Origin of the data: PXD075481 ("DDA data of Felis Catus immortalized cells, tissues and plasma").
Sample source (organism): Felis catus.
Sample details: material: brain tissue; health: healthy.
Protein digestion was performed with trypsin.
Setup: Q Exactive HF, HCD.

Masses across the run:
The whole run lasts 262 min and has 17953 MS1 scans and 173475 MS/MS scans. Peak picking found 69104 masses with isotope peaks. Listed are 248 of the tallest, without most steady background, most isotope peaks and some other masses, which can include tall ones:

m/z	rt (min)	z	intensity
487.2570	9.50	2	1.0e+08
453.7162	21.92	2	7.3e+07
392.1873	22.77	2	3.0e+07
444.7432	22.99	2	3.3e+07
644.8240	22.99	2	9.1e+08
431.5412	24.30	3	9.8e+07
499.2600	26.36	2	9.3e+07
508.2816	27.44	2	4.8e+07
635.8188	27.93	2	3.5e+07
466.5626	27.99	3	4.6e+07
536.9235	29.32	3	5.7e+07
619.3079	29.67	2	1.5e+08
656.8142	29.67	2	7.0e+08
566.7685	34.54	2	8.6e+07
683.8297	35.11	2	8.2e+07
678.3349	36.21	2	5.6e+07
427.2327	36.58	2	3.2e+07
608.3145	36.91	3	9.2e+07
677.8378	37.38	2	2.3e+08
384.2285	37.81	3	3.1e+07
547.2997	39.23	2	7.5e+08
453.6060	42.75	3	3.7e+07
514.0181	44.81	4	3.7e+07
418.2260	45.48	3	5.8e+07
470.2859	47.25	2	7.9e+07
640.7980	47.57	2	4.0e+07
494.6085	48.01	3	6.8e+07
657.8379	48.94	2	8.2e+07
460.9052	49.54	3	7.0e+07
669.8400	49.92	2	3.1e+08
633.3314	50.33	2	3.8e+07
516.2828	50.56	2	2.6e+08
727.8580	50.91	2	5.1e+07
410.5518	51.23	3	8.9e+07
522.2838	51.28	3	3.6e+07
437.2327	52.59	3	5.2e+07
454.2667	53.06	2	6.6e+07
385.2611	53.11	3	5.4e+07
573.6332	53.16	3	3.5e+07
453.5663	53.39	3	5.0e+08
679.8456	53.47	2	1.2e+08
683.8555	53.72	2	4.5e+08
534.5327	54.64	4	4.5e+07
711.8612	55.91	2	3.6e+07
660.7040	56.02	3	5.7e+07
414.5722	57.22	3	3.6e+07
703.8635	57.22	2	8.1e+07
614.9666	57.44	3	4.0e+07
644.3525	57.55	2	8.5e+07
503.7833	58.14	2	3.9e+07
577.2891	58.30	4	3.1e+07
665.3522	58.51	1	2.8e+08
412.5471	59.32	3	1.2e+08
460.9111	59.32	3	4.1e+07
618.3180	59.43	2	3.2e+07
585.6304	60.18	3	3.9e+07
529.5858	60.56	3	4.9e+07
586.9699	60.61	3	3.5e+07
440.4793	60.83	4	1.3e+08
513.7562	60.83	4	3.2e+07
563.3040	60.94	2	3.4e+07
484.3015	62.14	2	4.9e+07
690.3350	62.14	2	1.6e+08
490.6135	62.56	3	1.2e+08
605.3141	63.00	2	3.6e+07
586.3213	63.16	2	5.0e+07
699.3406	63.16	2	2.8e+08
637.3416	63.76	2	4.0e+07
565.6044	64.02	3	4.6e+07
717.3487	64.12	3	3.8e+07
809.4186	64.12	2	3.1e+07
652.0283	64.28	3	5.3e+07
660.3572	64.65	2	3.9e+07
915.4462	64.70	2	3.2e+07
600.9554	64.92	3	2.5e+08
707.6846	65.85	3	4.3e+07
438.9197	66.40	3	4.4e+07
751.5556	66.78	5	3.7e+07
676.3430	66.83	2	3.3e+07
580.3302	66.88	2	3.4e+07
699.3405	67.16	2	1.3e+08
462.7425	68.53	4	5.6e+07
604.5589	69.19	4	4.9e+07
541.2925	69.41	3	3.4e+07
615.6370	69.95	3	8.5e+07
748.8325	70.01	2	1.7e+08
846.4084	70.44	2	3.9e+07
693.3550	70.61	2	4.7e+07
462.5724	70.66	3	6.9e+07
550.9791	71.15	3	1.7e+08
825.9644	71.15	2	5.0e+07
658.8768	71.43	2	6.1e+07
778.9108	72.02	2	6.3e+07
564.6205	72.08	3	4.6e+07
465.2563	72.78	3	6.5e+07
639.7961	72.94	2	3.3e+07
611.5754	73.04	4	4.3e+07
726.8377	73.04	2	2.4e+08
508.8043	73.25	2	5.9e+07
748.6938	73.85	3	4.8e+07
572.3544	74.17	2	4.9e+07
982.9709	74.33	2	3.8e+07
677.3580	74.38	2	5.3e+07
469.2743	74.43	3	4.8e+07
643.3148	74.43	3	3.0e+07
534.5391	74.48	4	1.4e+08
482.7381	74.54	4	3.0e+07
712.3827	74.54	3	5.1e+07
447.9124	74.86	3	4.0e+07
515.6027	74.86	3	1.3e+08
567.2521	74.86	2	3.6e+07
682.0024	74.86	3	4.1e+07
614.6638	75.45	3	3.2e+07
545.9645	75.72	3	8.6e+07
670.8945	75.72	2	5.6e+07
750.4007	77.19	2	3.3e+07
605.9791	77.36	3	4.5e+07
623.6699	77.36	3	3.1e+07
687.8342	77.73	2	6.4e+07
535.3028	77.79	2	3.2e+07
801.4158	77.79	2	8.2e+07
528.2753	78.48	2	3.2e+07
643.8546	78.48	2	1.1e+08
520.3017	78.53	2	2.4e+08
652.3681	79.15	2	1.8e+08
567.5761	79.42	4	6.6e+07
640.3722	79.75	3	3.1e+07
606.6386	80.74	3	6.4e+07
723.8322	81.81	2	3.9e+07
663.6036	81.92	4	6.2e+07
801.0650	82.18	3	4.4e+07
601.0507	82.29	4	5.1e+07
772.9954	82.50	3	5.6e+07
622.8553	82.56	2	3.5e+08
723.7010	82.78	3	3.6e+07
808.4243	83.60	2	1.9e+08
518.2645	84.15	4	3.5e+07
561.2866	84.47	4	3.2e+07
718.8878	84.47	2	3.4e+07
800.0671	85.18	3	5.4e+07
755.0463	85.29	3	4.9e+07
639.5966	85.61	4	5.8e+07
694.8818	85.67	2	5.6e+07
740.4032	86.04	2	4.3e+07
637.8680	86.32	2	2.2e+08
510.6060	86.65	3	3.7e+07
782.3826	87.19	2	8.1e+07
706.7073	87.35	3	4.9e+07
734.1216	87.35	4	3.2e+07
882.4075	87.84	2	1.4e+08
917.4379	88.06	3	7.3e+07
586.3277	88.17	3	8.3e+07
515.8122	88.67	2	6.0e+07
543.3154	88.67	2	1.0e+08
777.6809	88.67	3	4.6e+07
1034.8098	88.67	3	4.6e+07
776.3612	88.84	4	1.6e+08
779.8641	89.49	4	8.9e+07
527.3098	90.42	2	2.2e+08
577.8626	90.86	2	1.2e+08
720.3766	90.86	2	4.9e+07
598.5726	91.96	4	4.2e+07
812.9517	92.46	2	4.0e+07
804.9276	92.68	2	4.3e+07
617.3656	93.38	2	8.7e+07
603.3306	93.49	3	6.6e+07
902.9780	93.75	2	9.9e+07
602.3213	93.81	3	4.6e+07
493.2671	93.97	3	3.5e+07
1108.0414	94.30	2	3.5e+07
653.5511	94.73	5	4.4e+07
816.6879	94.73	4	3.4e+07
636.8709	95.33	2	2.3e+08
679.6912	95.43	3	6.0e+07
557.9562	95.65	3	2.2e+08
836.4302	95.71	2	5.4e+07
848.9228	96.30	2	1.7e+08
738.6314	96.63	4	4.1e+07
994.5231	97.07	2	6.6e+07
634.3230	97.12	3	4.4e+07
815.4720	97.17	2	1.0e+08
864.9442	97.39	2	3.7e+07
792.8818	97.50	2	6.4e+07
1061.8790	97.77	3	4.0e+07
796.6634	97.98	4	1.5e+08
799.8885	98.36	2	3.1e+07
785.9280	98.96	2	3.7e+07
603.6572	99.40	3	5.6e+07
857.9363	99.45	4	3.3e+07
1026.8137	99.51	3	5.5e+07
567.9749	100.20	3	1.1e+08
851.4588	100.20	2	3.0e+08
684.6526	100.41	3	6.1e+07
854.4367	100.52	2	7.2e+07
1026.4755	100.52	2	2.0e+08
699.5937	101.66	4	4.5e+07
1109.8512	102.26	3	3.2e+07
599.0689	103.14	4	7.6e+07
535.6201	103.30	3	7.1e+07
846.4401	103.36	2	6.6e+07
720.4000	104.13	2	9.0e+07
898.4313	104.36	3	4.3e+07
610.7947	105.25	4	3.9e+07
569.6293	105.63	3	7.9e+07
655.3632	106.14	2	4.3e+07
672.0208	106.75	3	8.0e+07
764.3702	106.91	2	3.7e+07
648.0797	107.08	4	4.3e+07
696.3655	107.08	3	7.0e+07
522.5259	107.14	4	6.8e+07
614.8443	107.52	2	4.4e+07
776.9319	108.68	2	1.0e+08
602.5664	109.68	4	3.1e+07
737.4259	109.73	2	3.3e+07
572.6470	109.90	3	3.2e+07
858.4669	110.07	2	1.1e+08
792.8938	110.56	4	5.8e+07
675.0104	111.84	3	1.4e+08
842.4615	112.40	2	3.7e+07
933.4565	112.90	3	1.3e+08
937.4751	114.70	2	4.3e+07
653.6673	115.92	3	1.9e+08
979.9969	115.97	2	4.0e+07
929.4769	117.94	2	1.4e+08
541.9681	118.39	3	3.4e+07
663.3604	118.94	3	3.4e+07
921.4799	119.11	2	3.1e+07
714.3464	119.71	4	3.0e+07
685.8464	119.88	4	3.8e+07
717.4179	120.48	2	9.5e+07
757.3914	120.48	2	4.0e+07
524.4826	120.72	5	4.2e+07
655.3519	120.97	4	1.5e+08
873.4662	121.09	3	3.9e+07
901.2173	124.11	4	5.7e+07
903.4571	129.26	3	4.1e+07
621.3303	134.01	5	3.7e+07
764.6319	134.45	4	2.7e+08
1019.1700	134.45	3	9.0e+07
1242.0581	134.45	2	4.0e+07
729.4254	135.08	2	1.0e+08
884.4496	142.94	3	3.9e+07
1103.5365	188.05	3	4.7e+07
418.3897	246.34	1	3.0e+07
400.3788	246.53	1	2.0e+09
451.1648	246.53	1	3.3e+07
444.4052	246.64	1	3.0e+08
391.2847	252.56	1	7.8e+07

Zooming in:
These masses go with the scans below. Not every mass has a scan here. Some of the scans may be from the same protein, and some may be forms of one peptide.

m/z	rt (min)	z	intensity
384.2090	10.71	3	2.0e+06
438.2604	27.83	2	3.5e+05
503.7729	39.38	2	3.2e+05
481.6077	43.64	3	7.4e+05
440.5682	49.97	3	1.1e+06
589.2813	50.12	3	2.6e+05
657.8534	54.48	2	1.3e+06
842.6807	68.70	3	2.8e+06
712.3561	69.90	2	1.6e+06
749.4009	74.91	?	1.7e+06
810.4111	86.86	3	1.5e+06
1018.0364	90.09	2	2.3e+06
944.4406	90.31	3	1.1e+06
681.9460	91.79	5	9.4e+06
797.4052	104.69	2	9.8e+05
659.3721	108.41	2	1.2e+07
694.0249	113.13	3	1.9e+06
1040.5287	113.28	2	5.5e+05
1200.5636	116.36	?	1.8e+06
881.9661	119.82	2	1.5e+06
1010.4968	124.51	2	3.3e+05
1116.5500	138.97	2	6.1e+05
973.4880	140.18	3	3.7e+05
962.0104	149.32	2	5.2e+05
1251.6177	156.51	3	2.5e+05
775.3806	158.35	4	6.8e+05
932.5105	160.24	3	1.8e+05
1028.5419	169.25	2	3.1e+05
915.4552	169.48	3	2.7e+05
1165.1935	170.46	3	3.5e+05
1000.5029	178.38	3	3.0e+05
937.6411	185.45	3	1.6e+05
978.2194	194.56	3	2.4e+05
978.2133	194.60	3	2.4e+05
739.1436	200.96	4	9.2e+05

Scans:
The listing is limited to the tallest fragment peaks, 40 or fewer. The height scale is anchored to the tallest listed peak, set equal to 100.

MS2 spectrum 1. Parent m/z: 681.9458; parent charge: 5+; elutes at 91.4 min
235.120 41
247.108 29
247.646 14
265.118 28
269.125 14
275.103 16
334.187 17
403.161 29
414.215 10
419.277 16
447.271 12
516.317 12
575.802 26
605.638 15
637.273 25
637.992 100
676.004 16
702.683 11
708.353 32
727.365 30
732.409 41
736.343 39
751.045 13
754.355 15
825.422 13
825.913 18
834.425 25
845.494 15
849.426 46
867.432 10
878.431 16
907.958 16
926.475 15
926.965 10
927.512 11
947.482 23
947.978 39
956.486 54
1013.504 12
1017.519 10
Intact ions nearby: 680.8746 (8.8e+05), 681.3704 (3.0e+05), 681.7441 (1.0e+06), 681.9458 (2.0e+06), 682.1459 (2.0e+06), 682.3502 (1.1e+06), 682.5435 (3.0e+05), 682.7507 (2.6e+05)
Annotation:
235.120 → PH internal
247.646 → y3++
265.118 → a2+
269.125 → GPN internal
275.103 → b2-H2O+
334.187 → PHV internal
403.161 → b3-H2O+
447.271 → PHVI internal
575.802 → y8++
605.638 → y14+++
637.273 → b5-H2O+
637.992 → y15+++
676.004 → y16+++
708.353 → y17+++
727.365 → y18+++
736.343 → b6-H2O+
751.045 → y19+++
754.355 → b6+
825.422 → y13-H2O++
825.913 → y13-NH3++
834.425 → y13++
849.426 → b7-H2O+
867.432 → b7+
907.958 → y14++
947.482 → y15-H2O++
947.978 → y15-NH3++
956.486 → y15++
1013.504 → y16++
Best candidate: EYQPHVIVSTAGPNPFSTLTDRELEEYRR picked at isotope +1
How sure: fairly high, 90%
Protein: Class II aldolase/adducin N-terminal domain-containing protein (ADD1, A0ABI7ZW12)

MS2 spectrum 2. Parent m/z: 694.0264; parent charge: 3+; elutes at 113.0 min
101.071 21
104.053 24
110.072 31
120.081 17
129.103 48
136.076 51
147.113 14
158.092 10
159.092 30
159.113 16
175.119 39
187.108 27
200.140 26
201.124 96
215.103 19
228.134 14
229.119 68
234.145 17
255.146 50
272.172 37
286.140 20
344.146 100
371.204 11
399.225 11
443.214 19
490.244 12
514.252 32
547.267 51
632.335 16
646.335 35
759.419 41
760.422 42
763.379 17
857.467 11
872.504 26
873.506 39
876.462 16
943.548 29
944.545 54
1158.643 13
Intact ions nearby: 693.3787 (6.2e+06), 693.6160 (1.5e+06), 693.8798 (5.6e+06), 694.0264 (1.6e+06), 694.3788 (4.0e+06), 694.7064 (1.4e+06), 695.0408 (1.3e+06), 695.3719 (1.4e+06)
Annotation:
101.071 → a1+
104.053 → Imm-M
136.076 → Imm-Y
158.092 → y1-NH3+
175.119 → y1+
514.252 → y4-NH3+
632.335 → y5+
763.379 → y6+
876.462 → y7+
Best candidate: QQSDLDKYIILMTLQDR
How sure: fairly high, 90%
Protein: Malic enzyme (ME3, A0ABI7YKI8)

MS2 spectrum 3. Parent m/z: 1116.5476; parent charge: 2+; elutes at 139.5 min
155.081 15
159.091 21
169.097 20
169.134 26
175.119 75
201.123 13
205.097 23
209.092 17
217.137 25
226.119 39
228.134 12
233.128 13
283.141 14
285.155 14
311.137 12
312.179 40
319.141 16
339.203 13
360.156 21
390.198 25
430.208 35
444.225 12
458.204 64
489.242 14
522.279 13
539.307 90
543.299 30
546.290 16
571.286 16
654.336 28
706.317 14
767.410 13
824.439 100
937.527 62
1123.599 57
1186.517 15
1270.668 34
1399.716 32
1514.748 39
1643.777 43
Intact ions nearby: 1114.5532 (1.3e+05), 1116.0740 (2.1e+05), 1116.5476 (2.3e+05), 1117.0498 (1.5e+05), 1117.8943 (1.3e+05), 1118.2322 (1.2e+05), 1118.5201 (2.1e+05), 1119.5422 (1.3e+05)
Annotation: no assignments
Best candidate: no peptide assigned
Part of the spectrum fits: VGFGNLEDEFWLGLDNIHR (2+, m/z 1116.04): y1+ 175.119, y2+ 312.179, y4+ 539.307, y5+ 654.336, y7+ 824.439, y8+ 937.527, y9+ 1123.599, y10+ 1270.668, y11+ 1399.716, y12+ 1514.748, y13+ 1643.777

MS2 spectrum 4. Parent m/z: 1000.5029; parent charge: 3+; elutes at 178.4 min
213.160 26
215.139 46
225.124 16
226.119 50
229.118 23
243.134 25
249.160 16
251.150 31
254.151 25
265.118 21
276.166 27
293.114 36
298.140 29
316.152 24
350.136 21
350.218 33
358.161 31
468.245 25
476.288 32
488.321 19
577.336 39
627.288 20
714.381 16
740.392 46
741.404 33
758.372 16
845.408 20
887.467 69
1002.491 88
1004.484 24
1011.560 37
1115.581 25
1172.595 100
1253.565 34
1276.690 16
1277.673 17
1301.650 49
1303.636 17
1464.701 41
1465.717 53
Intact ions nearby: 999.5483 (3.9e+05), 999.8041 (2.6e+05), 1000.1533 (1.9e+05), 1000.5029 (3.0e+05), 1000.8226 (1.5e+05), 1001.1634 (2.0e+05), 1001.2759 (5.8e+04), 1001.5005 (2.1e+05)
Annotation: no assignments
Best candidate: no peptide assigned

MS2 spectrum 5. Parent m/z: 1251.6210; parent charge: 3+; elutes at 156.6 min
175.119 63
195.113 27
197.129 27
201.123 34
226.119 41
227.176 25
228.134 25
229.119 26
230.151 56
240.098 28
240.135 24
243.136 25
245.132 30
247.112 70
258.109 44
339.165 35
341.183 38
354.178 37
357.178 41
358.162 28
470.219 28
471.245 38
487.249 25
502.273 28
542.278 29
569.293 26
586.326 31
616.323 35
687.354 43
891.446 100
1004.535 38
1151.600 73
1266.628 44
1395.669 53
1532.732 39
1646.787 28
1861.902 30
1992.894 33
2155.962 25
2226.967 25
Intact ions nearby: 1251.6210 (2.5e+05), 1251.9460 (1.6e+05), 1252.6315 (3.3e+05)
Annotation:
175.119 → y1+
201.123 → ID-CO internal
227.176 → LL internal
228.134 → QV internal
229.119 → ID internal
230.151 → b2+
240.098 → EQ-H2O internal
243.136 → IE internal
245.132 → ML internal
258.109 → EQ internal
339.165 → EQV-H2O internal
341.183 → b3-H2O+
357.178 → EQV internal
358.162 → DIE internal
470.219 → b4-NH3+
471.245 → IDIE internal
487.249 → b4+
502.273 → y4+
569.293 → b5-NH3+
586.326 → b5+
616.323 → y5+
687.354 → y6+
891.446 → y8+
1004.535 → y9+
1151.600 → y10+
1266.628 → y11+
1395.669 → y12+
1532.732 → y13+
1646.787 → y14+
1992.894 → y17+
2155.962 → y18+
Best candidate: TKEQVMLLIDIELAYMNTNHEDFIGFANAQQR
How sure: high, 99%
Protein: dynamin GTPase (DNM1, A0ABI8ACY8)

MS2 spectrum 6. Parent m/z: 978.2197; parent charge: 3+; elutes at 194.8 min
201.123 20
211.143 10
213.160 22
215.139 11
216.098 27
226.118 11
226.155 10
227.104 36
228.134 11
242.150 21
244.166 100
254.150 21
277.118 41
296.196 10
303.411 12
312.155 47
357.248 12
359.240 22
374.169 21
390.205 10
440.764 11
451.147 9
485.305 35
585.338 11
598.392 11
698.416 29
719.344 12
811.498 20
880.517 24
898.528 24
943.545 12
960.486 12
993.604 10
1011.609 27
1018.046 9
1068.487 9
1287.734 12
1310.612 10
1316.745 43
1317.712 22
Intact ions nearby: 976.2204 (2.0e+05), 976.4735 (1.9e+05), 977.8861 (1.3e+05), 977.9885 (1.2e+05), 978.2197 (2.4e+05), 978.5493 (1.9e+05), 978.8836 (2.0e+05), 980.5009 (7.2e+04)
Annotation:
201.123 → IS internal
211.143 → LP internal
213.160 → VL internal
216.098 → QS internal
226.155 → y2-H2O+
228.134 → LN internal
242.150 → LGA internal
244.166 → y2+
254.150 → b3-NH3+
277.118 → FE internal
357.248 → y3+
374.169 → PEF internal
440.764 → b9-H2O++
485.305 → y5+
585.338 → b6+
598.392 → y6+
698.416 → b7+
719.344 → PEFTML internal
811.498 → b8+
880.517 → b9-H2O+
898.528 → b9+
943.545 → y9+
993.604 → b10-H2O+
1011.609 → b10+
1287.734 → b12+
1316.745 → y12+
Best candidate: KAAQSVLISLFELNTPEFTMLLGALPK picked at isotope +1
How sure: medium, 70%
Alternatives: KAAQSVLISLFELN(deam)TPEFTMLLGALPK (very low, 20%)
Either deamidation, or the instrument picked a heavier isotope.
Protein: TOG domain-containing protein (CLASP2, A0ABI7WBB5)

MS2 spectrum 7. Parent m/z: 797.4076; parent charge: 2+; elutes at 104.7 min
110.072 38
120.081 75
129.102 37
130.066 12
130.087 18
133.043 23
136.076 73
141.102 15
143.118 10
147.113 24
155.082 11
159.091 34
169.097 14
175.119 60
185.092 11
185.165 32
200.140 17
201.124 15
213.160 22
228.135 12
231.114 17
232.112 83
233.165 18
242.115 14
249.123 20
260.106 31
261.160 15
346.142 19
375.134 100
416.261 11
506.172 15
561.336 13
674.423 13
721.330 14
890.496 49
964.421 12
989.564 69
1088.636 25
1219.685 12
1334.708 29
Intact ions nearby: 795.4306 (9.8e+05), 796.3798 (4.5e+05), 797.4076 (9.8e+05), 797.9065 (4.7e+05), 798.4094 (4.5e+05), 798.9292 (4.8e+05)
Annotation:
133.043 → a1+
175.119 → y1+
232.112 → a2+
260.106 → b2+
346.142 → VDM internal
375.134 → b3+
506.172 → b4+
561.336 → y5+
674.423 → y6+
890.496 → y8+
989.564 → y9+
1088.636 → y10+
1219.685 → y11+
1334.708 → y12+
Best candidate: C(cam)VDMVVSELTATIR
How sure: high, 99%
Protein: dynamin GTPase (DNM1, A0ABI8ACY8)

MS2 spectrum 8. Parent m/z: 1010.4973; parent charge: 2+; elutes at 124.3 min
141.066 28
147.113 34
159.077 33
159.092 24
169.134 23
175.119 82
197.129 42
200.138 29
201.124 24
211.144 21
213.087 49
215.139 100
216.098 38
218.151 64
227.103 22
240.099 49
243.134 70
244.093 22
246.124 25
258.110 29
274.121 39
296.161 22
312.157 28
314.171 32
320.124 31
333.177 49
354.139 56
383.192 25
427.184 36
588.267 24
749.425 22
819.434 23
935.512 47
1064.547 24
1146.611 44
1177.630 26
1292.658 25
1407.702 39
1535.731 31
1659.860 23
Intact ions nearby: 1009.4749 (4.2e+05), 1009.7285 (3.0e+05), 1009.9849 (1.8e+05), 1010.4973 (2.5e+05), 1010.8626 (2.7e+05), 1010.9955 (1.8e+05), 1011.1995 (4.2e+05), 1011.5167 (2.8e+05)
Annotation:
159.092 → Imm-W
175.119 → y1+
240.099 → b2-H2O+
258.110 → b2+
354.139 → b3-H2O+
749.425 → y6+
935.512 → y7+
1064.547 → y8+
1177.630 → y9+
1292.658 → y10+
1407.702 → y11+
1535.731 → y12+
Best candidate: EQNLQDDLEWYQALVR
How sure: high, 99%
Protein: G-protein coupled receptors family 3 profile domain-containing protein (GPR158, A0ABI7YDC2)

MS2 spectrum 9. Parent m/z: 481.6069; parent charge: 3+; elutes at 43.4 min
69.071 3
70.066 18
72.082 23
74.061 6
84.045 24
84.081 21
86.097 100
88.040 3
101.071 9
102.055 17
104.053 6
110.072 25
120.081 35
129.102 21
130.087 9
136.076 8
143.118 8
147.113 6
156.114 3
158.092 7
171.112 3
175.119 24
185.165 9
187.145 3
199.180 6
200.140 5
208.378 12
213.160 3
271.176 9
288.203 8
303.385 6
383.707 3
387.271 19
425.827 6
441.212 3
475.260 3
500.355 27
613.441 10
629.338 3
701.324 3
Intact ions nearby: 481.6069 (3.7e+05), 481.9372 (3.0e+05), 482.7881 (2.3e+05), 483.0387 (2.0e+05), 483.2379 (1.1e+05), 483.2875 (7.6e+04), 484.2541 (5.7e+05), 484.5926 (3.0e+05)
Annotation:
72.082 → Imm-V
84.045 → Imm-E-H2O
84.081 → Imm-K-NH3
86.097 → Imm-L/I
88.040 → Imm-D
101.071 → Imm-Q
102.055 → Imm-E
158.092 → y1-NH3+
175.119 → y1+
185.165 → LV-CO internal
200.140 → b2+
213.160 → LV internal
271.176 → y2-NH3+
288.203 → y2+
387.271 → y3+
441.212 → b5-NH3+
500.355 → y4+
613.441 → y5+
701.324 → b7+
Best candidate: KASGNQDEILVIR
How sure: high, 99%
Protein: dynamin GTPase (DNM1, A0ABI8ACY8)

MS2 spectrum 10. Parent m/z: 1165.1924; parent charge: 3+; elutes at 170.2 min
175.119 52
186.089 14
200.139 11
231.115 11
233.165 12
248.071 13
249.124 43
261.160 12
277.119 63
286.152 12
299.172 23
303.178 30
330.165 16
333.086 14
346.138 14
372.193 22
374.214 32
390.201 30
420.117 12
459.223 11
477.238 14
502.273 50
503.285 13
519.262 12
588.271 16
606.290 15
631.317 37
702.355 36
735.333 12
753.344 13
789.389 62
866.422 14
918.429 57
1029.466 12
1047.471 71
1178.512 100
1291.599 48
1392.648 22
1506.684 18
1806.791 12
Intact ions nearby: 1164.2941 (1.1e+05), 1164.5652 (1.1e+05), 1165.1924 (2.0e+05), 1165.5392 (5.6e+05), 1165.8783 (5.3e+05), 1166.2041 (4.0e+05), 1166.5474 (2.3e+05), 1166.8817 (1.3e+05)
Annotation:
175.119 → y1+
186.089 → AN internal
233.165 → FI-CO internal
248.071 → SC(cam) internal
249.124 → a2+
261.160 → FI internal
277.119 → b2+
286.152 → y2-NH3+
299.172 → LAN internal
303.178 → y2+
330.165 → SEL internal
333.086 → C(cam)GD internal
372.193 → b3-H2O+
374.214 → y3+
390.201 → b3+
420.117 → SC(cam)GD internal
477.238 → IFSE internal
502.273 → y4+
519.262 → b4-H2O+
606.290 → b5-H2O+
631.317 → y5+
702.355 → y6+
735.333 → b6-H2O+
753.344 → b6+
789.389 → y7+
866.422 → b7+
918.429 → y8+
1029.466 → y9-H2O+
1047.471 → y9+
1178.512 → y10+
1291.599 → y11+
1392.648 → y12+
1506.684 → y13+
1806.791 → y16+
Best candidate: EFIFSELLANLYSC(cam)GDQNTLMEESAEQAQR
How sure: high, 99%
Protein: dynamin GTPase (DNM1, A0ABI8ACY8)

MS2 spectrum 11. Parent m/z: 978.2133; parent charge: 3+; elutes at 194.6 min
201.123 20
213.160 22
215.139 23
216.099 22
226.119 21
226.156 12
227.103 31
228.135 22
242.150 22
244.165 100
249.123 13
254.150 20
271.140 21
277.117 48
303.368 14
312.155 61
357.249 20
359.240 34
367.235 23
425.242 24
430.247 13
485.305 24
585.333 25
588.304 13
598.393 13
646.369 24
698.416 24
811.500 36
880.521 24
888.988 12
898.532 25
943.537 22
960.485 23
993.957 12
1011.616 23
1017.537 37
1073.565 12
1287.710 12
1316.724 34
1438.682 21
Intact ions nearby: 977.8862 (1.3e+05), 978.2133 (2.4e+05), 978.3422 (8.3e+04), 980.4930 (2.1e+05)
Annotation:
201.123 → IS internal
213.160 → VL internal
216.099 → QS internal
226.156 → y2-H2O+
227.103 → PE internal
228.135 → LN internal
242.150 → LGA internal
244.165 → y2+
249.123 → FT internal
254.150 → b3-NH3+
271.140 → AAQ internal
277.117 → FE internal
357.249 → y3+
485.305 → y5+
585.333 → b6+
598.393 → y6+
698.416 → b7+
811.500 → b8+
880.521 → b9-H2O+
898.532 → b9+
1011.616 → b10+
1316.724 → y12+
Best candidate: KAAQSVLISLFELNTPEFTMLLGALPK picked at isotope +1
How sure: low, 50%
Alternatives: KAAQSVLISLFELN(deam)TPEFTMLLGALPK (low, 40%)
Either deamidation, or the instrument picked a heavier isotope.
Protein: TOG domain-containing protein (CLASP2, A0ABI7WBB5)

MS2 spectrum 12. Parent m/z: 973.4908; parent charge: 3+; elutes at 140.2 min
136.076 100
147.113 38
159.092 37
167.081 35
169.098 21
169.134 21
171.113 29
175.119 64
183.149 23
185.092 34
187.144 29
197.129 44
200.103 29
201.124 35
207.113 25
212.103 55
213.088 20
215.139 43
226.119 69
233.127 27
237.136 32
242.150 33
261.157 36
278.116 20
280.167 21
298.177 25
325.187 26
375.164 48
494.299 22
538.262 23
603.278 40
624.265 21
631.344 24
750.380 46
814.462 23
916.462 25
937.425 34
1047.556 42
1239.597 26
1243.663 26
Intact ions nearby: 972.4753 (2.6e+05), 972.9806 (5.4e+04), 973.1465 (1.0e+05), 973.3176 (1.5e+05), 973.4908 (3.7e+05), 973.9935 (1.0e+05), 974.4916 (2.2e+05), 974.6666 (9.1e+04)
Annotation:
136.076 → Imm-Y
147.113 → y1+
261.157 → y2+
280.167 → PSL-H2O internal
298.177 → PSL internal
538.262 → y4+
603.278 → PNYLD internal
631.344 → b12++
750.380 → b7+
916.462 → b9-H2O+
1047.556 → b10+
1239.597 → y10+
1243.663 → b12-H2O+
Best candidate: KSQTTGFPSLITIFSAPNYLDVYNNK
How sure: fairly high, 90%
Protein: Serine/threonine-protein phosphatase (PPP3CA, A0ABI7YKJ5)

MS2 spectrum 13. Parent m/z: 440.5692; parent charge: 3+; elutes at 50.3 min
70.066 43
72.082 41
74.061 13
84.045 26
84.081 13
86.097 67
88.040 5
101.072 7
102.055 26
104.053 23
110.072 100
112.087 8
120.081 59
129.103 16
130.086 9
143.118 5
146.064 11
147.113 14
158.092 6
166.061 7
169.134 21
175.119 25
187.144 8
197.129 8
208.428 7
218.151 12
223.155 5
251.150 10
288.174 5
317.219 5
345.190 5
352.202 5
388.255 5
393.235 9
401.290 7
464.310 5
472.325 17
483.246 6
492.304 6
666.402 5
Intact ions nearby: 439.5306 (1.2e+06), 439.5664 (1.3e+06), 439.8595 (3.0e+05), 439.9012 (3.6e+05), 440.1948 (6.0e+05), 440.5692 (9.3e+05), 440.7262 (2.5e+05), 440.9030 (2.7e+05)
Annotation:
74.061 → Imm-T
84.045 → Imm-E-H2O
86.097 → Imm-L/I
102.055 → Imm-E
104.053 → Imm-M
110.072 → Imm-H
112.087 → Imm-R-NH3
146.064 → a1+
158.092 → y1-NH3+
175.119 → y1+
345.190 → y9+++
401.290 → y3+
472.325 → y4+
666.402 → y6+
Best candidate: (ac)-MLHTEGHALLR
How sure: medium, 75%
Protein: Ankyrin repeat domain 34A (ANKRD34A, A0ABI8AGY5), if the peptide is right

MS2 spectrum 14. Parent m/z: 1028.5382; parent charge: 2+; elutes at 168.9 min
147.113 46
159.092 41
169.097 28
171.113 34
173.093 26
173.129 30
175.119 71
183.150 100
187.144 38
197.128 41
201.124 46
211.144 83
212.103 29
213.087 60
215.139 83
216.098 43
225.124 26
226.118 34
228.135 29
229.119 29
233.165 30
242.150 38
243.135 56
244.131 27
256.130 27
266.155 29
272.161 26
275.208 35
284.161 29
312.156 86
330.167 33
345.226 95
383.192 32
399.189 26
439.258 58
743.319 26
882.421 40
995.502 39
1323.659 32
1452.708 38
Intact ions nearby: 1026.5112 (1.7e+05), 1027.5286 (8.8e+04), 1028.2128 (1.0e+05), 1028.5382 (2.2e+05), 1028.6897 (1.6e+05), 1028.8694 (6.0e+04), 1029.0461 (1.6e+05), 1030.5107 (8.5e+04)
Annotation:
175.119 → y1+
215.139 → a2+
225.124 → b2-H2O+
243.135 → b2+
345.226 → y3+
882.421 → y8+
995.502 → y9+
1323.659 → y12+
1452.708 → y13+
Best candidate: ELFTLENTLLGYMADGLR
How sure: fairly high, 90%
Protein: ADP-ribosyl cyclase/cyclic ADP-ribose hydrolase 1 (CD38, A0ABI7YHT3)

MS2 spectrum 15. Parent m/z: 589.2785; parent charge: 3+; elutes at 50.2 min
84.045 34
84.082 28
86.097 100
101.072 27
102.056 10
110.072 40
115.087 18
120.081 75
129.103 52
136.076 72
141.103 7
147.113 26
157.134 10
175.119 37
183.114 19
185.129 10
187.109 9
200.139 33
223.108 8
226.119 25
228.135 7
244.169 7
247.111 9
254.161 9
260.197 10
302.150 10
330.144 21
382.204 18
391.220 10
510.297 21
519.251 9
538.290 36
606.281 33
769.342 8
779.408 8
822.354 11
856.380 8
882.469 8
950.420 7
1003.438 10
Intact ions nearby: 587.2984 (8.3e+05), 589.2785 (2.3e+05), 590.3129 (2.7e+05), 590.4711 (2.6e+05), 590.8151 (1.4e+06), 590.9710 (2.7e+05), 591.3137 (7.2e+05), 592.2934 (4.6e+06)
Annotation:
84.045 → Imm-E-H2O
101.072 → Imm-Q
102.056 → Imm-E
110.072 → Imm-H
120.081 → Imm-F
136.076 → Imm-Y
187.109 → b3-H2O++
254.161 → b2+
382.204 → b6++
391.220 → b3+
510.297 → a4+
519.251 → y5+
538.290 → b4+
606.281 → y6+
769.342 → y7+
856.380 → y8+
1003.438 → y9+
Best candidate: RPHFPQFSYSASGRE
How sure: high, 99%
Protein: non-specific serine/threonine protein kinase (AKT3, A0ABI7WWH4)

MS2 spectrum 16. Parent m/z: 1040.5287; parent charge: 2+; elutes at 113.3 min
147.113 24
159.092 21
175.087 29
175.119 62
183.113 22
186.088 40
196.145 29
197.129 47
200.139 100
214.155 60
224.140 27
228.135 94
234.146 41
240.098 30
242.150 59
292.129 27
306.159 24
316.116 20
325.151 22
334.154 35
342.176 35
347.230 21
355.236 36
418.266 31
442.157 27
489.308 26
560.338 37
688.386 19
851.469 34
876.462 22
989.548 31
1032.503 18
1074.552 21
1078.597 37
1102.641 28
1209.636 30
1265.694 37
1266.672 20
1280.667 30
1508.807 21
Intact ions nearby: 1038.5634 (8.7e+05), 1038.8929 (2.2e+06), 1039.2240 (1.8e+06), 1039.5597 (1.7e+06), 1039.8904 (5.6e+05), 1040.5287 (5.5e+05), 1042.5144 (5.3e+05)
Annotation:
175.119 → y1+
240.098 → b2-NH3+
442.157 → b4-NH3+
688.386 → y11-H2O++
876.462 → y7+
989.548 → y8+
1102.641 → y9+
1265.694 → y10+
1508.807 → y12+
Best candidate: QQSDLDKYIILMTLQDR
How sure: fairly high, 90%
Protein: Malic enzyme (ME3, A0ABI7YKI8)

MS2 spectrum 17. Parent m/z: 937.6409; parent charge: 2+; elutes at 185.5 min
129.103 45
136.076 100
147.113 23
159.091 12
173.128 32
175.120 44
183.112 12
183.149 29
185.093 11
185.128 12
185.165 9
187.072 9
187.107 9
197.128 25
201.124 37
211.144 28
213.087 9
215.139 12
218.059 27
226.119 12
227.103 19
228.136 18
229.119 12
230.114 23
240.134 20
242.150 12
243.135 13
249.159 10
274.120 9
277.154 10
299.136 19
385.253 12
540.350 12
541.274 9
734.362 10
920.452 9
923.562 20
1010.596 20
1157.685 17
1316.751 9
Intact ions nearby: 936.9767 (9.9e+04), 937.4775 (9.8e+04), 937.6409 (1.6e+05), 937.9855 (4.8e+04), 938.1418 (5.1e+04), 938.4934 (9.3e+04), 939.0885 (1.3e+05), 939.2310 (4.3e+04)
Annotation: no assignments
Best candidate: not identified

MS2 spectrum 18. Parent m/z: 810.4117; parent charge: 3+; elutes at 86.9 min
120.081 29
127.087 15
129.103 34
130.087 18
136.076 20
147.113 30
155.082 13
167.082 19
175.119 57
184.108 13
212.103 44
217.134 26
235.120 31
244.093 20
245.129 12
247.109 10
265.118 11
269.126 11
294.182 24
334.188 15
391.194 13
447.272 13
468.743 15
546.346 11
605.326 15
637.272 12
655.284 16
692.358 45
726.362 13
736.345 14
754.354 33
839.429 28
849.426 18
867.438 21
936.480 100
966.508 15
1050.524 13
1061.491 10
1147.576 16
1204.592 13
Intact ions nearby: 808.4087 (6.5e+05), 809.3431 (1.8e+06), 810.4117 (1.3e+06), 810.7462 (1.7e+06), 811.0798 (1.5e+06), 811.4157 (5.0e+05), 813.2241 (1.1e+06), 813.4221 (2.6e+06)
Annotation:
120.081 → Imm-F
127.087 → GP-CO internal
136.076 → Imm-Y
155.082 → GP internal
175.119 → y1+
184.108 → PN-CO internal
212.103 → PN internal
217.134 → PF-CO internal
235.120 → PH internal
245.129 → PF internal
265.118 → a2+
269.126 → GPN internal
334.188 → PHV internal
391.194 → y3+
447.272 → PHVI internal
468.743 → y8++
605.326 → y5+
637.272 → b5-H2O+
655.284 → b5+
692.358 → y6+
726.362 → a6+
736.345 → b6-H2O+
754.354 → b6+
839.429 → y7+
849.426 → b7-H2O+
867.438 → b7+
936.480 → y8+
966.508 → b8+
1050.524 → y9+
1147.576 → y10+
1204.592 → y11+
Best candidate: EYQPHVIVSTAGPNPFSTLTDR
How sure: high, 99%
Protein: Class II aldolase/adducin N-terminal domain-containing protein (ADD1, A0ABI7ZW12)

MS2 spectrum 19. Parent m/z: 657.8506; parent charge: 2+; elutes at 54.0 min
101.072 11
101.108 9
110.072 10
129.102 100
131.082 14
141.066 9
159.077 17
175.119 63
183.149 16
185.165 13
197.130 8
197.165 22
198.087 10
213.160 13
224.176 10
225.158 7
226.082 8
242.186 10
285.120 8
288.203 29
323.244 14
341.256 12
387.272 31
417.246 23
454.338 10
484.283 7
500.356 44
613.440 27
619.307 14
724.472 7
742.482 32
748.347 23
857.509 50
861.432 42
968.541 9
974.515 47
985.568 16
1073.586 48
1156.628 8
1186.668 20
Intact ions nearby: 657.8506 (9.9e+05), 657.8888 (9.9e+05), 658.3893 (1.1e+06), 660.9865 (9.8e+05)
Against scan 9, this peptide measures about 128.11 Da lighter. Recurring here: that scan's y1+, y2+, y3+, y4+ and y5+.
Annotation:
101.072 → Imm-Q
131.082 → a2+
141.066 → b2-H2O+
159.077 → b2+
175.119 → y1+
185.165 → LV-CO internal
198.087 → b3-H2O+
213.160 → LV internal
288.203 → y2+
387.272 → y3+
484.283 → y8-H2O++
500.356 → y4+
613.440 → y5+
724.472 → y6-H2O+
742.482 → y6+
857.509 → y7+
968.541 → y8-NH3+
985.568 → y8+
1156.628 → y10+
Best candidate: ASGNQDEILVIR
How sure: high, 99%
Protein: dynamin GTPase (DNM1, A0ABI8ACY8)

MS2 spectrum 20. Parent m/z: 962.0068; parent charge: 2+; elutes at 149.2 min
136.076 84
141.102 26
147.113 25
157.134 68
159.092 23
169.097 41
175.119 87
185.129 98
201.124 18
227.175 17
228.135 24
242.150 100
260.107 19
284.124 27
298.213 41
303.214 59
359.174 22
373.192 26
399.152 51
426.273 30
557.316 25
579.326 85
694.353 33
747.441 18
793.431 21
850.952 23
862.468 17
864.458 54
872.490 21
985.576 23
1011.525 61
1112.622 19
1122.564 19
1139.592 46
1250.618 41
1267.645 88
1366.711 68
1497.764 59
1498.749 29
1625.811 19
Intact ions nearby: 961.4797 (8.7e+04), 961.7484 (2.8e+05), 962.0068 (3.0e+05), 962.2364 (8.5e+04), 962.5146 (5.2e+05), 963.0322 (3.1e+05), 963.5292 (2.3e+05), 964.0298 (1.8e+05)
Annotation:
157.134 → a2+
175.119 → y1+
185.129 → b2+
227.175 → LL internal
228.135 → VQ internal
242.150 → LQ internal
260.107 → QM internal
298.213 → b3+
303.214 → y2+
359.174 → QMV internal
373.192 → LQM internal
426.273 → b4+
557.316 → b5+
579.326 → y4+
694.353 → y5+
864.458 → y7+
1011.525 → y8+
1122.564 → y9-NH3+
1139.592 → y9+
1250.618 → y10-NH3+
1267.645 → y10+
1366.711 → y11+
1497.764 → y12+
1625.811 → y13+
Best candidate: ALLQMVQQFAVDFEKR
How sure: high, 99%
Protein: dynamin GTPase (DNM1, A0ABI8ACY8)

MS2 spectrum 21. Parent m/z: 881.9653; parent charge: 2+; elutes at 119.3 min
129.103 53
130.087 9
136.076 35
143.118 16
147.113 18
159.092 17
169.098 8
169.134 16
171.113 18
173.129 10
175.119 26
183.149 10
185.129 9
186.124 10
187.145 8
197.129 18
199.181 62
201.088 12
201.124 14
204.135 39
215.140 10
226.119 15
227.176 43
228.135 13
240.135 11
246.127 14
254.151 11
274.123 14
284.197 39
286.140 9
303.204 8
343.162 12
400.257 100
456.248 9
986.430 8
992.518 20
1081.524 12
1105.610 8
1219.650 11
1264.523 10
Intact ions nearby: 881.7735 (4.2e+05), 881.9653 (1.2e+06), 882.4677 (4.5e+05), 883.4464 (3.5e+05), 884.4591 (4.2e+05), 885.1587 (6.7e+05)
Annotation:
129.103 → y1-H2O+
130.087 → y1-NH3+
136.076 → Imm-Y
143.118 → LG-CO internal
147.113 → y1+
169.134 → PV-CO internal
171.113 → LG internal
186.124 → y2-H2O+
197.129 → PV internal
199.181 → a2+
204.135 → y2+
227.176 → b2+
228.135 → GLG internal
254.151 → PVG internal
274.123 → LGC internal
284.197 → b3+
286.140 → LGD internal
303.204 → y3+
343.162 → GLGD internal
400.257 → y4+
1081.524 → y11+
Best candidate: ILGLGDLGCYGMGIPVGK
How sure: fairly high, 90%
Protein: Malic enzyme (ME3, A0ABI7YKI8)

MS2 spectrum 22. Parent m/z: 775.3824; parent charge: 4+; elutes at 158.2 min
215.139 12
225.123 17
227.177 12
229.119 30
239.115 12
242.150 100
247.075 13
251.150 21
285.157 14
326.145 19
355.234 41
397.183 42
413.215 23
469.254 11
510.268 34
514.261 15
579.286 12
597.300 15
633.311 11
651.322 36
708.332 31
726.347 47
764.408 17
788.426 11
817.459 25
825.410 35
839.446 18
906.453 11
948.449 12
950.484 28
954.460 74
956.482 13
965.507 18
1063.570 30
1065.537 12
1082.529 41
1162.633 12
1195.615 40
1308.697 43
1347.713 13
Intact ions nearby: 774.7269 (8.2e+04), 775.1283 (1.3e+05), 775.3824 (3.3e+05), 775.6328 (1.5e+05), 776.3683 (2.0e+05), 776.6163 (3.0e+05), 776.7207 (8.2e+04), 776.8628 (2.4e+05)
Annotation:
229.119 → EV internal
239.115 → TH internal
251.150 → LH internal
285.157 → NAV internal
326.145 → b3+
397.183 → b4+
413.215 → y4+
510.268 → b5+
514.261 → y5+
579.286 → b6-H2O+
597.300 → b6+
633.311 → y6-H2O+
651.322 → y6+
708.332 → b7-H2O+
726.347 → b7+
764.408 → y7+
825.410 → b8+
950.484 → y8+
954.460 → b9+
1063.570 → y9+
1162.633 → y10+
1347.713 → y12+
Best candidate: STHALSEVEVESDSFMNAVLWLHTHLGS picked at isotope +2
How sure: high, 98%
Protein: Acylamino-acid-releasing enzyme (RNF123, A0ABI7ZM50)

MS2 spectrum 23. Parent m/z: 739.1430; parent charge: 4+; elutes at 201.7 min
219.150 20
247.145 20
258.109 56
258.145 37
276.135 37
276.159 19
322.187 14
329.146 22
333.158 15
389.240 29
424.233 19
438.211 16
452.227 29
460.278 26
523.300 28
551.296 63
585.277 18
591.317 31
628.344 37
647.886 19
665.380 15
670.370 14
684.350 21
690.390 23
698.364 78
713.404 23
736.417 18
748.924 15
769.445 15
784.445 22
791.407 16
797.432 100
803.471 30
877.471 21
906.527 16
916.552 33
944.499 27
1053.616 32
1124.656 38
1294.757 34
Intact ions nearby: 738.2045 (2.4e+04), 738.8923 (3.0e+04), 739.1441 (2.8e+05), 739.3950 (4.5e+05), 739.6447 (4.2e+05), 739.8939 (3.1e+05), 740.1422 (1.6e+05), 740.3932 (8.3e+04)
Annotation:
219.150 → VF-CO internal
247.145 → VF internal
258.109 → AGE internal
258.145 → y2-H2O+
276.135 → FQ internal
276.159 → y2+
322.187 → IAH internal
329.146 → AGEA internal
333.158 → FQG internal
389.240 → y3+
424.233 → a4+
438.211 → SNHV internal
452.227 → b4+
460.278 → y4+
523.300 → y15+++
551.296 → b5+
591.317 → y5+
647.886 → y12++
670.370 → a6+
690.390 → y6+
698.364 → b6+
713.404 → y13++
748.924 → y14++
784.445 → y15++
797.432 → b7+
803.471 → y7+
877.471 → y17++
916.552 → y8+
944.499 → b8+
1053.616 → y9+
1124.656 → y10+
1294.757 → y12+
Best candidate: LSNHVFVFQGAGEAAMGIAHLLVMALEK
How sure: high, 99%
Protein: Malic enzyme (ME3, A0ABI7YKI8)

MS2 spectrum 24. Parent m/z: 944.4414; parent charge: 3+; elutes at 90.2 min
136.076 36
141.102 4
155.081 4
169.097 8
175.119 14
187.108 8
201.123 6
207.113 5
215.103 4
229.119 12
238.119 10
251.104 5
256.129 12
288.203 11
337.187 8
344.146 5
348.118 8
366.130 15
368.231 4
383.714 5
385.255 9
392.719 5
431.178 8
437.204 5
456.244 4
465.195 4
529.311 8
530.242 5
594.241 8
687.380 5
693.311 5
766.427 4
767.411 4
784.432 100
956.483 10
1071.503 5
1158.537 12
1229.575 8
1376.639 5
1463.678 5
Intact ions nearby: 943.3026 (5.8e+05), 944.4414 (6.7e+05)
Annotation:
136.076 → Imm-Y
141.102 → PA-CO internal
155.081 → PG internal
169.097 → PA internal
175.119 → y1+
187.108 → SV internal
201.123 → VT internal
215.103 → DV internal
229.119 → VE internal
238.119 → PAS-H2O internal
251.104 → b2+
256.129 → PAS internal
288.203 → y2+
344.146 → DVE internal
348.118 → b3-H2O+
366.130 → b3+
368.231 → y3-NH3+
383.714 → y8-H2O++
385.255 → y3+
392.719 → y8++
431.178 → SDVE internal
437.204 → a4+
456.244 → PASVT internal
465.195 → b4+
529.311 → y5+
594.241 → b5+
687.380 → y7+
693.311 → b6+
766.427 → y8-H2O+
767.411 → y8-NH3+
784.432 → y8+
956.483 → y10+
1071.503 → y11+
1158.537 → y12+
1229.575 → y13+
1376.639 → y14+
1463.678 → y15+
Best candidate: YSDVEVPASVTGYSFASDGDPGTGSPLR
How sure: high, 99%
Protein: Class II aldolase/adducin N-terminal domain-containing protein (ADD1, A0ABI7ZW12)

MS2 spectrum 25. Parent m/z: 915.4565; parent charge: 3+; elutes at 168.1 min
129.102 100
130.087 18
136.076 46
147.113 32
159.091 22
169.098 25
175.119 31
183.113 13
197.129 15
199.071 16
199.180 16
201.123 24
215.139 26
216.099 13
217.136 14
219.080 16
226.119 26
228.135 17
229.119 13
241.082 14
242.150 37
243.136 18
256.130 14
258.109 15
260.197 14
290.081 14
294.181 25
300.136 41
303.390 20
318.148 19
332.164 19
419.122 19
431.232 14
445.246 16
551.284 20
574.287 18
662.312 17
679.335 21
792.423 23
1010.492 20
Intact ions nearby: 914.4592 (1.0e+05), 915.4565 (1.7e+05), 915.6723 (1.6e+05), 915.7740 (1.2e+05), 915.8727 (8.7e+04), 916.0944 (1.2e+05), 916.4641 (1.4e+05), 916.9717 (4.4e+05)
Annotation:
129.102 → y1-H2O+
130.087 → y1-NH3+
147.113 → y1+
169.098 → b2-H2O+
256.130 → SPA internal
294.181 → y2+
300.136 → b3-H2O+
318.148 → b3+
332.164 → SMI internal
419.122 → C(cam)EE internal
431.232 → b4+
445.246 → SMIL internal
551.284 → y4+
662.312 → y5-NH3+
679.335 → y5+
792.423 → y6+
1010.492 → y8+
Best candidate: VSMILQSPAFC(cam)EELESMIQEQFK
How sure: fairly high, 90%
Protein: Class II aldolase/adducin N-terminal domain-containing protein (ADD1, A0ABI7ZW12)

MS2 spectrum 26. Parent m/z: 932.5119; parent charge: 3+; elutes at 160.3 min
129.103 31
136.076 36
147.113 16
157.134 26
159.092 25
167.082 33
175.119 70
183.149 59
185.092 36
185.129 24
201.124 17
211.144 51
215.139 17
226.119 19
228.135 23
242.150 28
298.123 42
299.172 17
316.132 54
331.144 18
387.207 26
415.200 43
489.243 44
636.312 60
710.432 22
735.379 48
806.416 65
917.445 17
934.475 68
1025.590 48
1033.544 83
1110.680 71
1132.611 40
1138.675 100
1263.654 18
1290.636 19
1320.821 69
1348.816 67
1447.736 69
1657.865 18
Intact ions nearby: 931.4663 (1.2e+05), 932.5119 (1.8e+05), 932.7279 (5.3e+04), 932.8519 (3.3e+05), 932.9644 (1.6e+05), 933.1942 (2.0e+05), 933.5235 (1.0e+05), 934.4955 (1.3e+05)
Annotation:
157.134 → a2+
167.082 → PS-H2O internal
175.119 → y1+
183.149 → IP-CO internal
185.092 → PS internal
185.129 → b2+
211.144 → IP internal
228.135 → VQ internal
242.150 → b3+
298.123 → PSM-H2O internal
299.172 → VQA internal
316.132 → PSM internal
415.200 → PSMV internal
489.243 → y4+
636.312 → y5+
710.432 → b8+
735.379 → y6+
806.416 → y7+
917.445 → y8-NH3+
934.475 → y8+
1025.590 → b11+
1033.544 → y9+
1110.680 → a12+
1132.611 → y10+
1138.675 → b12+
1263.654 → y11+
1320.821 → a14+
1348.816 → b14+
1447.736 → y13+
1657.865 → y15+
Best candidate: ALGAALGRPAFIPLPSMVVQAVFGQER
How sure: high, 99%
Protein: Short chain dehydrogenase/reductase family 39U member 1 (SDR39U1, A0ABI7Y9Z7)

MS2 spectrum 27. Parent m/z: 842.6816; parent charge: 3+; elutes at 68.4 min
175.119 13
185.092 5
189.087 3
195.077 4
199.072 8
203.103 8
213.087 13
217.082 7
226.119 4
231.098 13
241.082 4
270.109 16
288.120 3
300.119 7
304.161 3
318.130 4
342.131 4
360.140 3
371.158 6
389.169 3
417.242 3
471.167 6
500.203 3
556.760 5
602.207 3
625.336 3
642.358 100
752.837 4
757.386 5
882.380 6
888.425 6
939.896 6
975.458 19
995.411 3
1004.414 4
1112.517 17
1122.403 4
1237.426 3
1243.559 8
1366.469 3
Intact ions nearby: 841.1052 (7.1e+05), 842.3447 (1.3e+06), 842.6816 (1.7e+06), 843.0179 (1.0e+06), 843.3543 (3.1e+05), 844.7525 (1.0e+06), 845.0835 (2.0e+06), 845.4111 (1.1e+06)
Annotation:
175.119 → y1+
185.092 → DP-CO internal
189.087 → SE-CO internal
199.072 → SE-H2O internal
203.103 → ET-CO internal
213.087 → DP internal
217.082 → SE internal
226.119 → PQ internal
231.098 → ET internal
270.109 → b3-H2O+
288.120 → b3+
300.119 → SET-H2O internal
304.161 → y2+
318.130 → SET internal
342.131 → ETE-H2O internal
360.140 → ETE internal
371.158 → b4-H2O+
389.169 → b4+
417.242 → y3+
471.167 → HSMD internal
500.203 → b5-H2O+
556.760 → y9++
625.336 → y5-NH3+
642.358 → y5+
752.837 → y12++
757.386 → y6+
882.380 → y15++
888.425 → y7+
939.896 → y16++
975.458 → y8+
995.411 → y17-H2O++
1004.414 → y17++
1112.517 → y9+
1243.559 → y10+
Best candidate: ASETEEN(deam)GSDNFMHSMDPQLER picked at isotope +1
How sure: fairly high, 90%
Protein: dynamin GTPase (DNM1, A0ABI8ACY8)

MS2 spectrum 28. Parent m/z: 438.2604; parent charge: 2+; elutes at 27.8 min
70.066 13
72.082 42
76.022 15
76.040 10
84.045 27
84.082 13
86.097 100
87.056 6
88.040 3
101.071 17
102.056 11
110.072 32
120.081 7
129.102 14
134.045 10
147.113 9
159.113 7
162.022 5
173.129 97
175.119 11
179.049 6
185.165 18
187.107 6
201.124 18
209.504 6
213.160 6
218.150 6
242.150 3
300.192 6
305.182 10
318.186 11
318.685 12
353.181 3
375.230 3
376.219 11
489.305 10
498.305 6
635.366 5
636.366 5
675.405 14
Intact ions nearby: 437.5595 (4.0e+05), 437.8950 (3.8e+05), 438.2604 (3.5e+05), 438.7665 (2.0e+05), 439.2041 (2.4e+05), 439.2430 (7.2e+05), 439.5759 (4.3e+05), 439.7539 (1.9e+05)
Annotation:
72.082 → Imm-V
84.082 → Imm-K-NH3
86.097 → Imm-L/I
129.102 → y1-H2O+
147.113 → y1+
159.113 → SV-CO internal
173.129 → a2+
185.165 → VI-CO internal
187.107 → SV internal
201.124 → b2+
213.160 → VI internal
218.150 → y2+
300.192 → LSV internal
305.182 → y3+
376.219 → y4+
489.305 → y5+
675.405 → y7+
Best candidate: SLSVIASAK
How sure: high, 99%
Protein: G-protein coupled receptors family 3 profile domain-containing protein (GPR158, A0ABI7YDC2)

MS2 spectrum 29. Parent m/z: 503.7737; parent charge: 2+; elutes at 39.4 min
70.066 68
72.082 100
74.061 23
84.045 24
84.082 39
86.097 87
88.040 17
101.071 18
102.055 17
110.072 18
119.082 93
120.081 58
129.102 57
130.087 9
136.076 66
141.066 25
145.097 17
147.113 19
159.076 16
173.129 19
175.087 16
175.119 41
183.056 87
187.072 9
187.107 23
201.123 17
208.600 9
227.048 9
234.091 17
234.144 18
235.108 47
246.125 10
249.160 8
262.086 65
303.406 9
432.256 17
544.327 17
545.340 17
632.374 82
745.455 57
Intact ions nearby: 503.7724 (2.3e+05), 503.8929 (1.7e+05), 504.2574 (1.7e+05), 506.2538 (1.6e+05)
Annotation:
72.082 → Imm-V
74.061 → a1+
86.097 → Imm-L/I
175.119 → y1+
234.091 → a2+
262.086 → b2+
432.256 → y4+
545.340 → y5+
632.374 → y6+
745.455 → y7+
Best candidate: TC(cam)ISLAVSR
How sure: high, 99%
Protein: AP-2 complex subunit alpha (AP2A1, A0ABI7ZEH1)

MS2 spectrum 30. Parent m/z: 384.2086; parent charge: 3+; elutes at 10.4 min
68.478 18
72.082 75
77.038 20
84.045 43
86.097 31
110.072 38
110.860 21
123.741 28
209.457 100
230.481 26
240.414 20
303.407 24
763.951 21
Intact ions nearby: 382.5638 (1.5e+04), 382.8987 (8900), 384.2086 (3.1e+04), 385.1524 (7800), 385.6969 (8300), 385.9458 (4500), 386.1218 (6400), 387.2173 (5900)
Annotation:
72.082 → Imm-V
84.045 → Imm-Q-NH3
86.097 → Imm-L/I
Best candidate: RFVQWQSSI
How sure: low, 60%
Protein: Protein tweety homolog (A0ABI8AMM8), if the peptide is right

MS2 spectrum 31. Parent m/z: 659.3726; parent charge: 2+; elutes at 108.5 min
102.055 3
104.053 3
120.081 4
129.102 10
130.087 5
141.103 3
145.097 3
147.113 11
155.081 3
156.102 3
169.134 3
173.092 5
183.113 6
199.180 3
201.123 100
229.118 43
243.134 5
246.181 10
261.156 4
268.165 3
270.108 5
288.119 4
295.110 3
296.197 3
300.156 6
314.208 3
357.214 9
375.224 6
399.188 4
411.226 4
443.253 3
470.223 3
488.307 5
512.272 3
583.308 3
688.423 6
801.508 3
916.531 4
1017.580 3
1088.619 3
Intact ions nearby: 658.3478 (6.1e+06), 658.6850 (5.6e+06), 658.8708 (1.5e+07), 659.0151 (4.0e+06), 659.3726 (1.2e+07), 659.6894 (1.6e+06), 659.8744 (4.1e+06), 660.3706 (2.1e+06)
Annotation:
102.055 → Imm-E
129.102 → y1-H2O+
130.087 → y1-NH3+
145.097 → AT-CO internal
147.113 → y1+
155.081 → AT-H2O internal
173.092 → AT internal
201.123 → a2+
229.118 → b2+
243.134 → IE internal
246.181 → y2+
270.108 → ATD-H2O internal
288.119 → ATD internal
296.197 → LSL-H2O internal
300.156 → b3+
314.208 → LSL internal
357.214 → y3-H2O+
375.224 → y3+
443.253 → SLIE internal
488.307 → y4+
688.423 → y6+
801.508 → y7+
916.531 → y8+
1017.580 → y9+
1088.619 → y10+
Best candidate: DLATDLSLIEVK picked at isotope +1
How sure: fairly high, 90%
Protein: Microtubule-associated protein (MAP2, A0ABI7YUH5)

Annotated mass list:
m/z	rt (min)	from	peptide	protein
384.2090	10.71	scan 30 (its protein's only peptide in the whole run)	RFVQWQSSI (uncertain)	Protein tweety homolog (A0ABI8AMM8), if the peptide is right (rests on one peptide)
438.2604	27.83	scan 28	SLSVIASAK	GPR158
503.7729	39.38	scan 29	TC(cam)ISLAVSR	AP2A1
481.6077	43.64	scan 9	KASGNQDEILVIR	DNM1
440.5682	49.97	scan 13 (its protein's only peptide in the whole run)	(ac)-MLHTEGHALLR (uncertain)	ANKRD34A, if the peptide is right (rests on one peptide)
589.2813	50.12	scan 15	RPHFPQFSYSASGRE	AKT3
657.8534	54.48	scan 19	ASGNQDEILVIR	DNM1
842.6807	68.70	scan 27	ASETEEN(deam)GSDNFMHSMDPQLER picked at isotope +1	DNM1
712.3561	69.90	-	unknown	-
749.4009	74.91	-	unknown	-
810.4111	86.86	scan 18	EYQPHVIVSTAGPNPFSTLTDR	ADD1
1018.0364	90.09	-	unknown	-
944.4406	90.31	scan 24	YSDVEVPASVTGYSFASDGDPGTGSPLR	ADD1
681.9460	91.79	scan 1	EYQPHVIVSTAGPNPFSTLTDRELEEYRR picked at isotope +1	ADD1
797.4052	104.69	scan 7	C(cam)VDMVVSELTATIR	DNM1
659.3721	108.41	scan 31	DLATDLSLIEVK picked at isotope +1	MAP2
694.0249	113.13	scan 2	QQSDLDKYIILMTLQDR	ME3
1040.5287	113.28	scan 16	QQSDLDKYIILMTLQDR	ME3
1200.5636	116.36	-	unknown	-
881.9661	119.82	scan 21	ILGLGDLGCYGMGIPVGK	ME3
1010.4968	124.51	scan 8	EQNLQDDLEWYQALVR	GPR158
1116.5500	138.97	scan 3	unknown	-
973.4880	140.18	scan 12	KSQTTGFPSLITIFSAPNYLDVYNNK	PPP3CA
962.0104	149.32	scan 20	ALLQMVQQFAVDFEKR	DNM1
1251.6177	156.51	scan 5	TKEQVMLLIDIELAYMNTNHEDFIGFANAQQR	DNM1
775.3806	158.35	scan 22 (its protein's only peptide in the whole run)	STHALSEVEVESDSFMNAVLWLHTHLGS picked at isotope +2	RNF123 (rests on one peptide)
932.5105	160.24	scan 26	ALGAALGRPAFIPLPSMVVQAVFGQER	SDR39U1
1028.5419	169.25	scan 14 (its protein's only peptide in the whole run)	ELFTLENTLLGYMADGLR	CD38 (rests on one peptide)
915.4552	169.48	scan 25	VSMILQSPAFC(cam)EELESMIQEQFK	ADD1
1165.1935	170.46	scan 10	EFIFSELLANLYSC(cam)GDQNTLMEESAEQAQR	DNM1
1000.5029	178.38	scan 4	unknown	-
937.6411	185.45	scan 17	unknown	-
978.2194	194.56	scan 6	KAAQSVLISLFELNTPEFTMLLGALPK picked at isotope +1 (uncertain)	CLASP2
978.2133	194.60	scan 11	KAAQSVLISLFELNTPEFTMLLGALPK picked at isotope +1 (uncertain)	CLASP2
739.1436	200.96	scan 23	LSNHVFVFQGAGEAAMGIAHLLVMALEK	ME3

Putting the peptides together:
- Scans 1, 18, 24 and 25: 4 peptides of Class II aldolase/adducin N-terminal domain-containing protein (ADD1, A0ABI7ZW12). These scans cover residues 58-80, 407-434 and 549-577 of its 739 residues.
- Scans 2, 16, 21 and 23: 3 peptides of Malic enzyme (ME3, A0ABI7YKI8). These scans cover residues 198-214, 289-306 and 425-452 of its 702 residues.
- Scans 5, 7, 9, 10, 19, 20 and 27: 7 peptides of dynamin GTPase (DNM1, A0ABI8ACY8). These scans cover residues 328-343, 427-440, 471-502, 510-522, 636-657 and 695-724 of its 845 residues.
- Scans 8 and 28: 2 peptides of G-protein coupled receptors family 3 profile domain-containing protein (GPR158, A0ABI7YDC2). These scans cover residues 144-159 and 899-907 of its 1203 residues.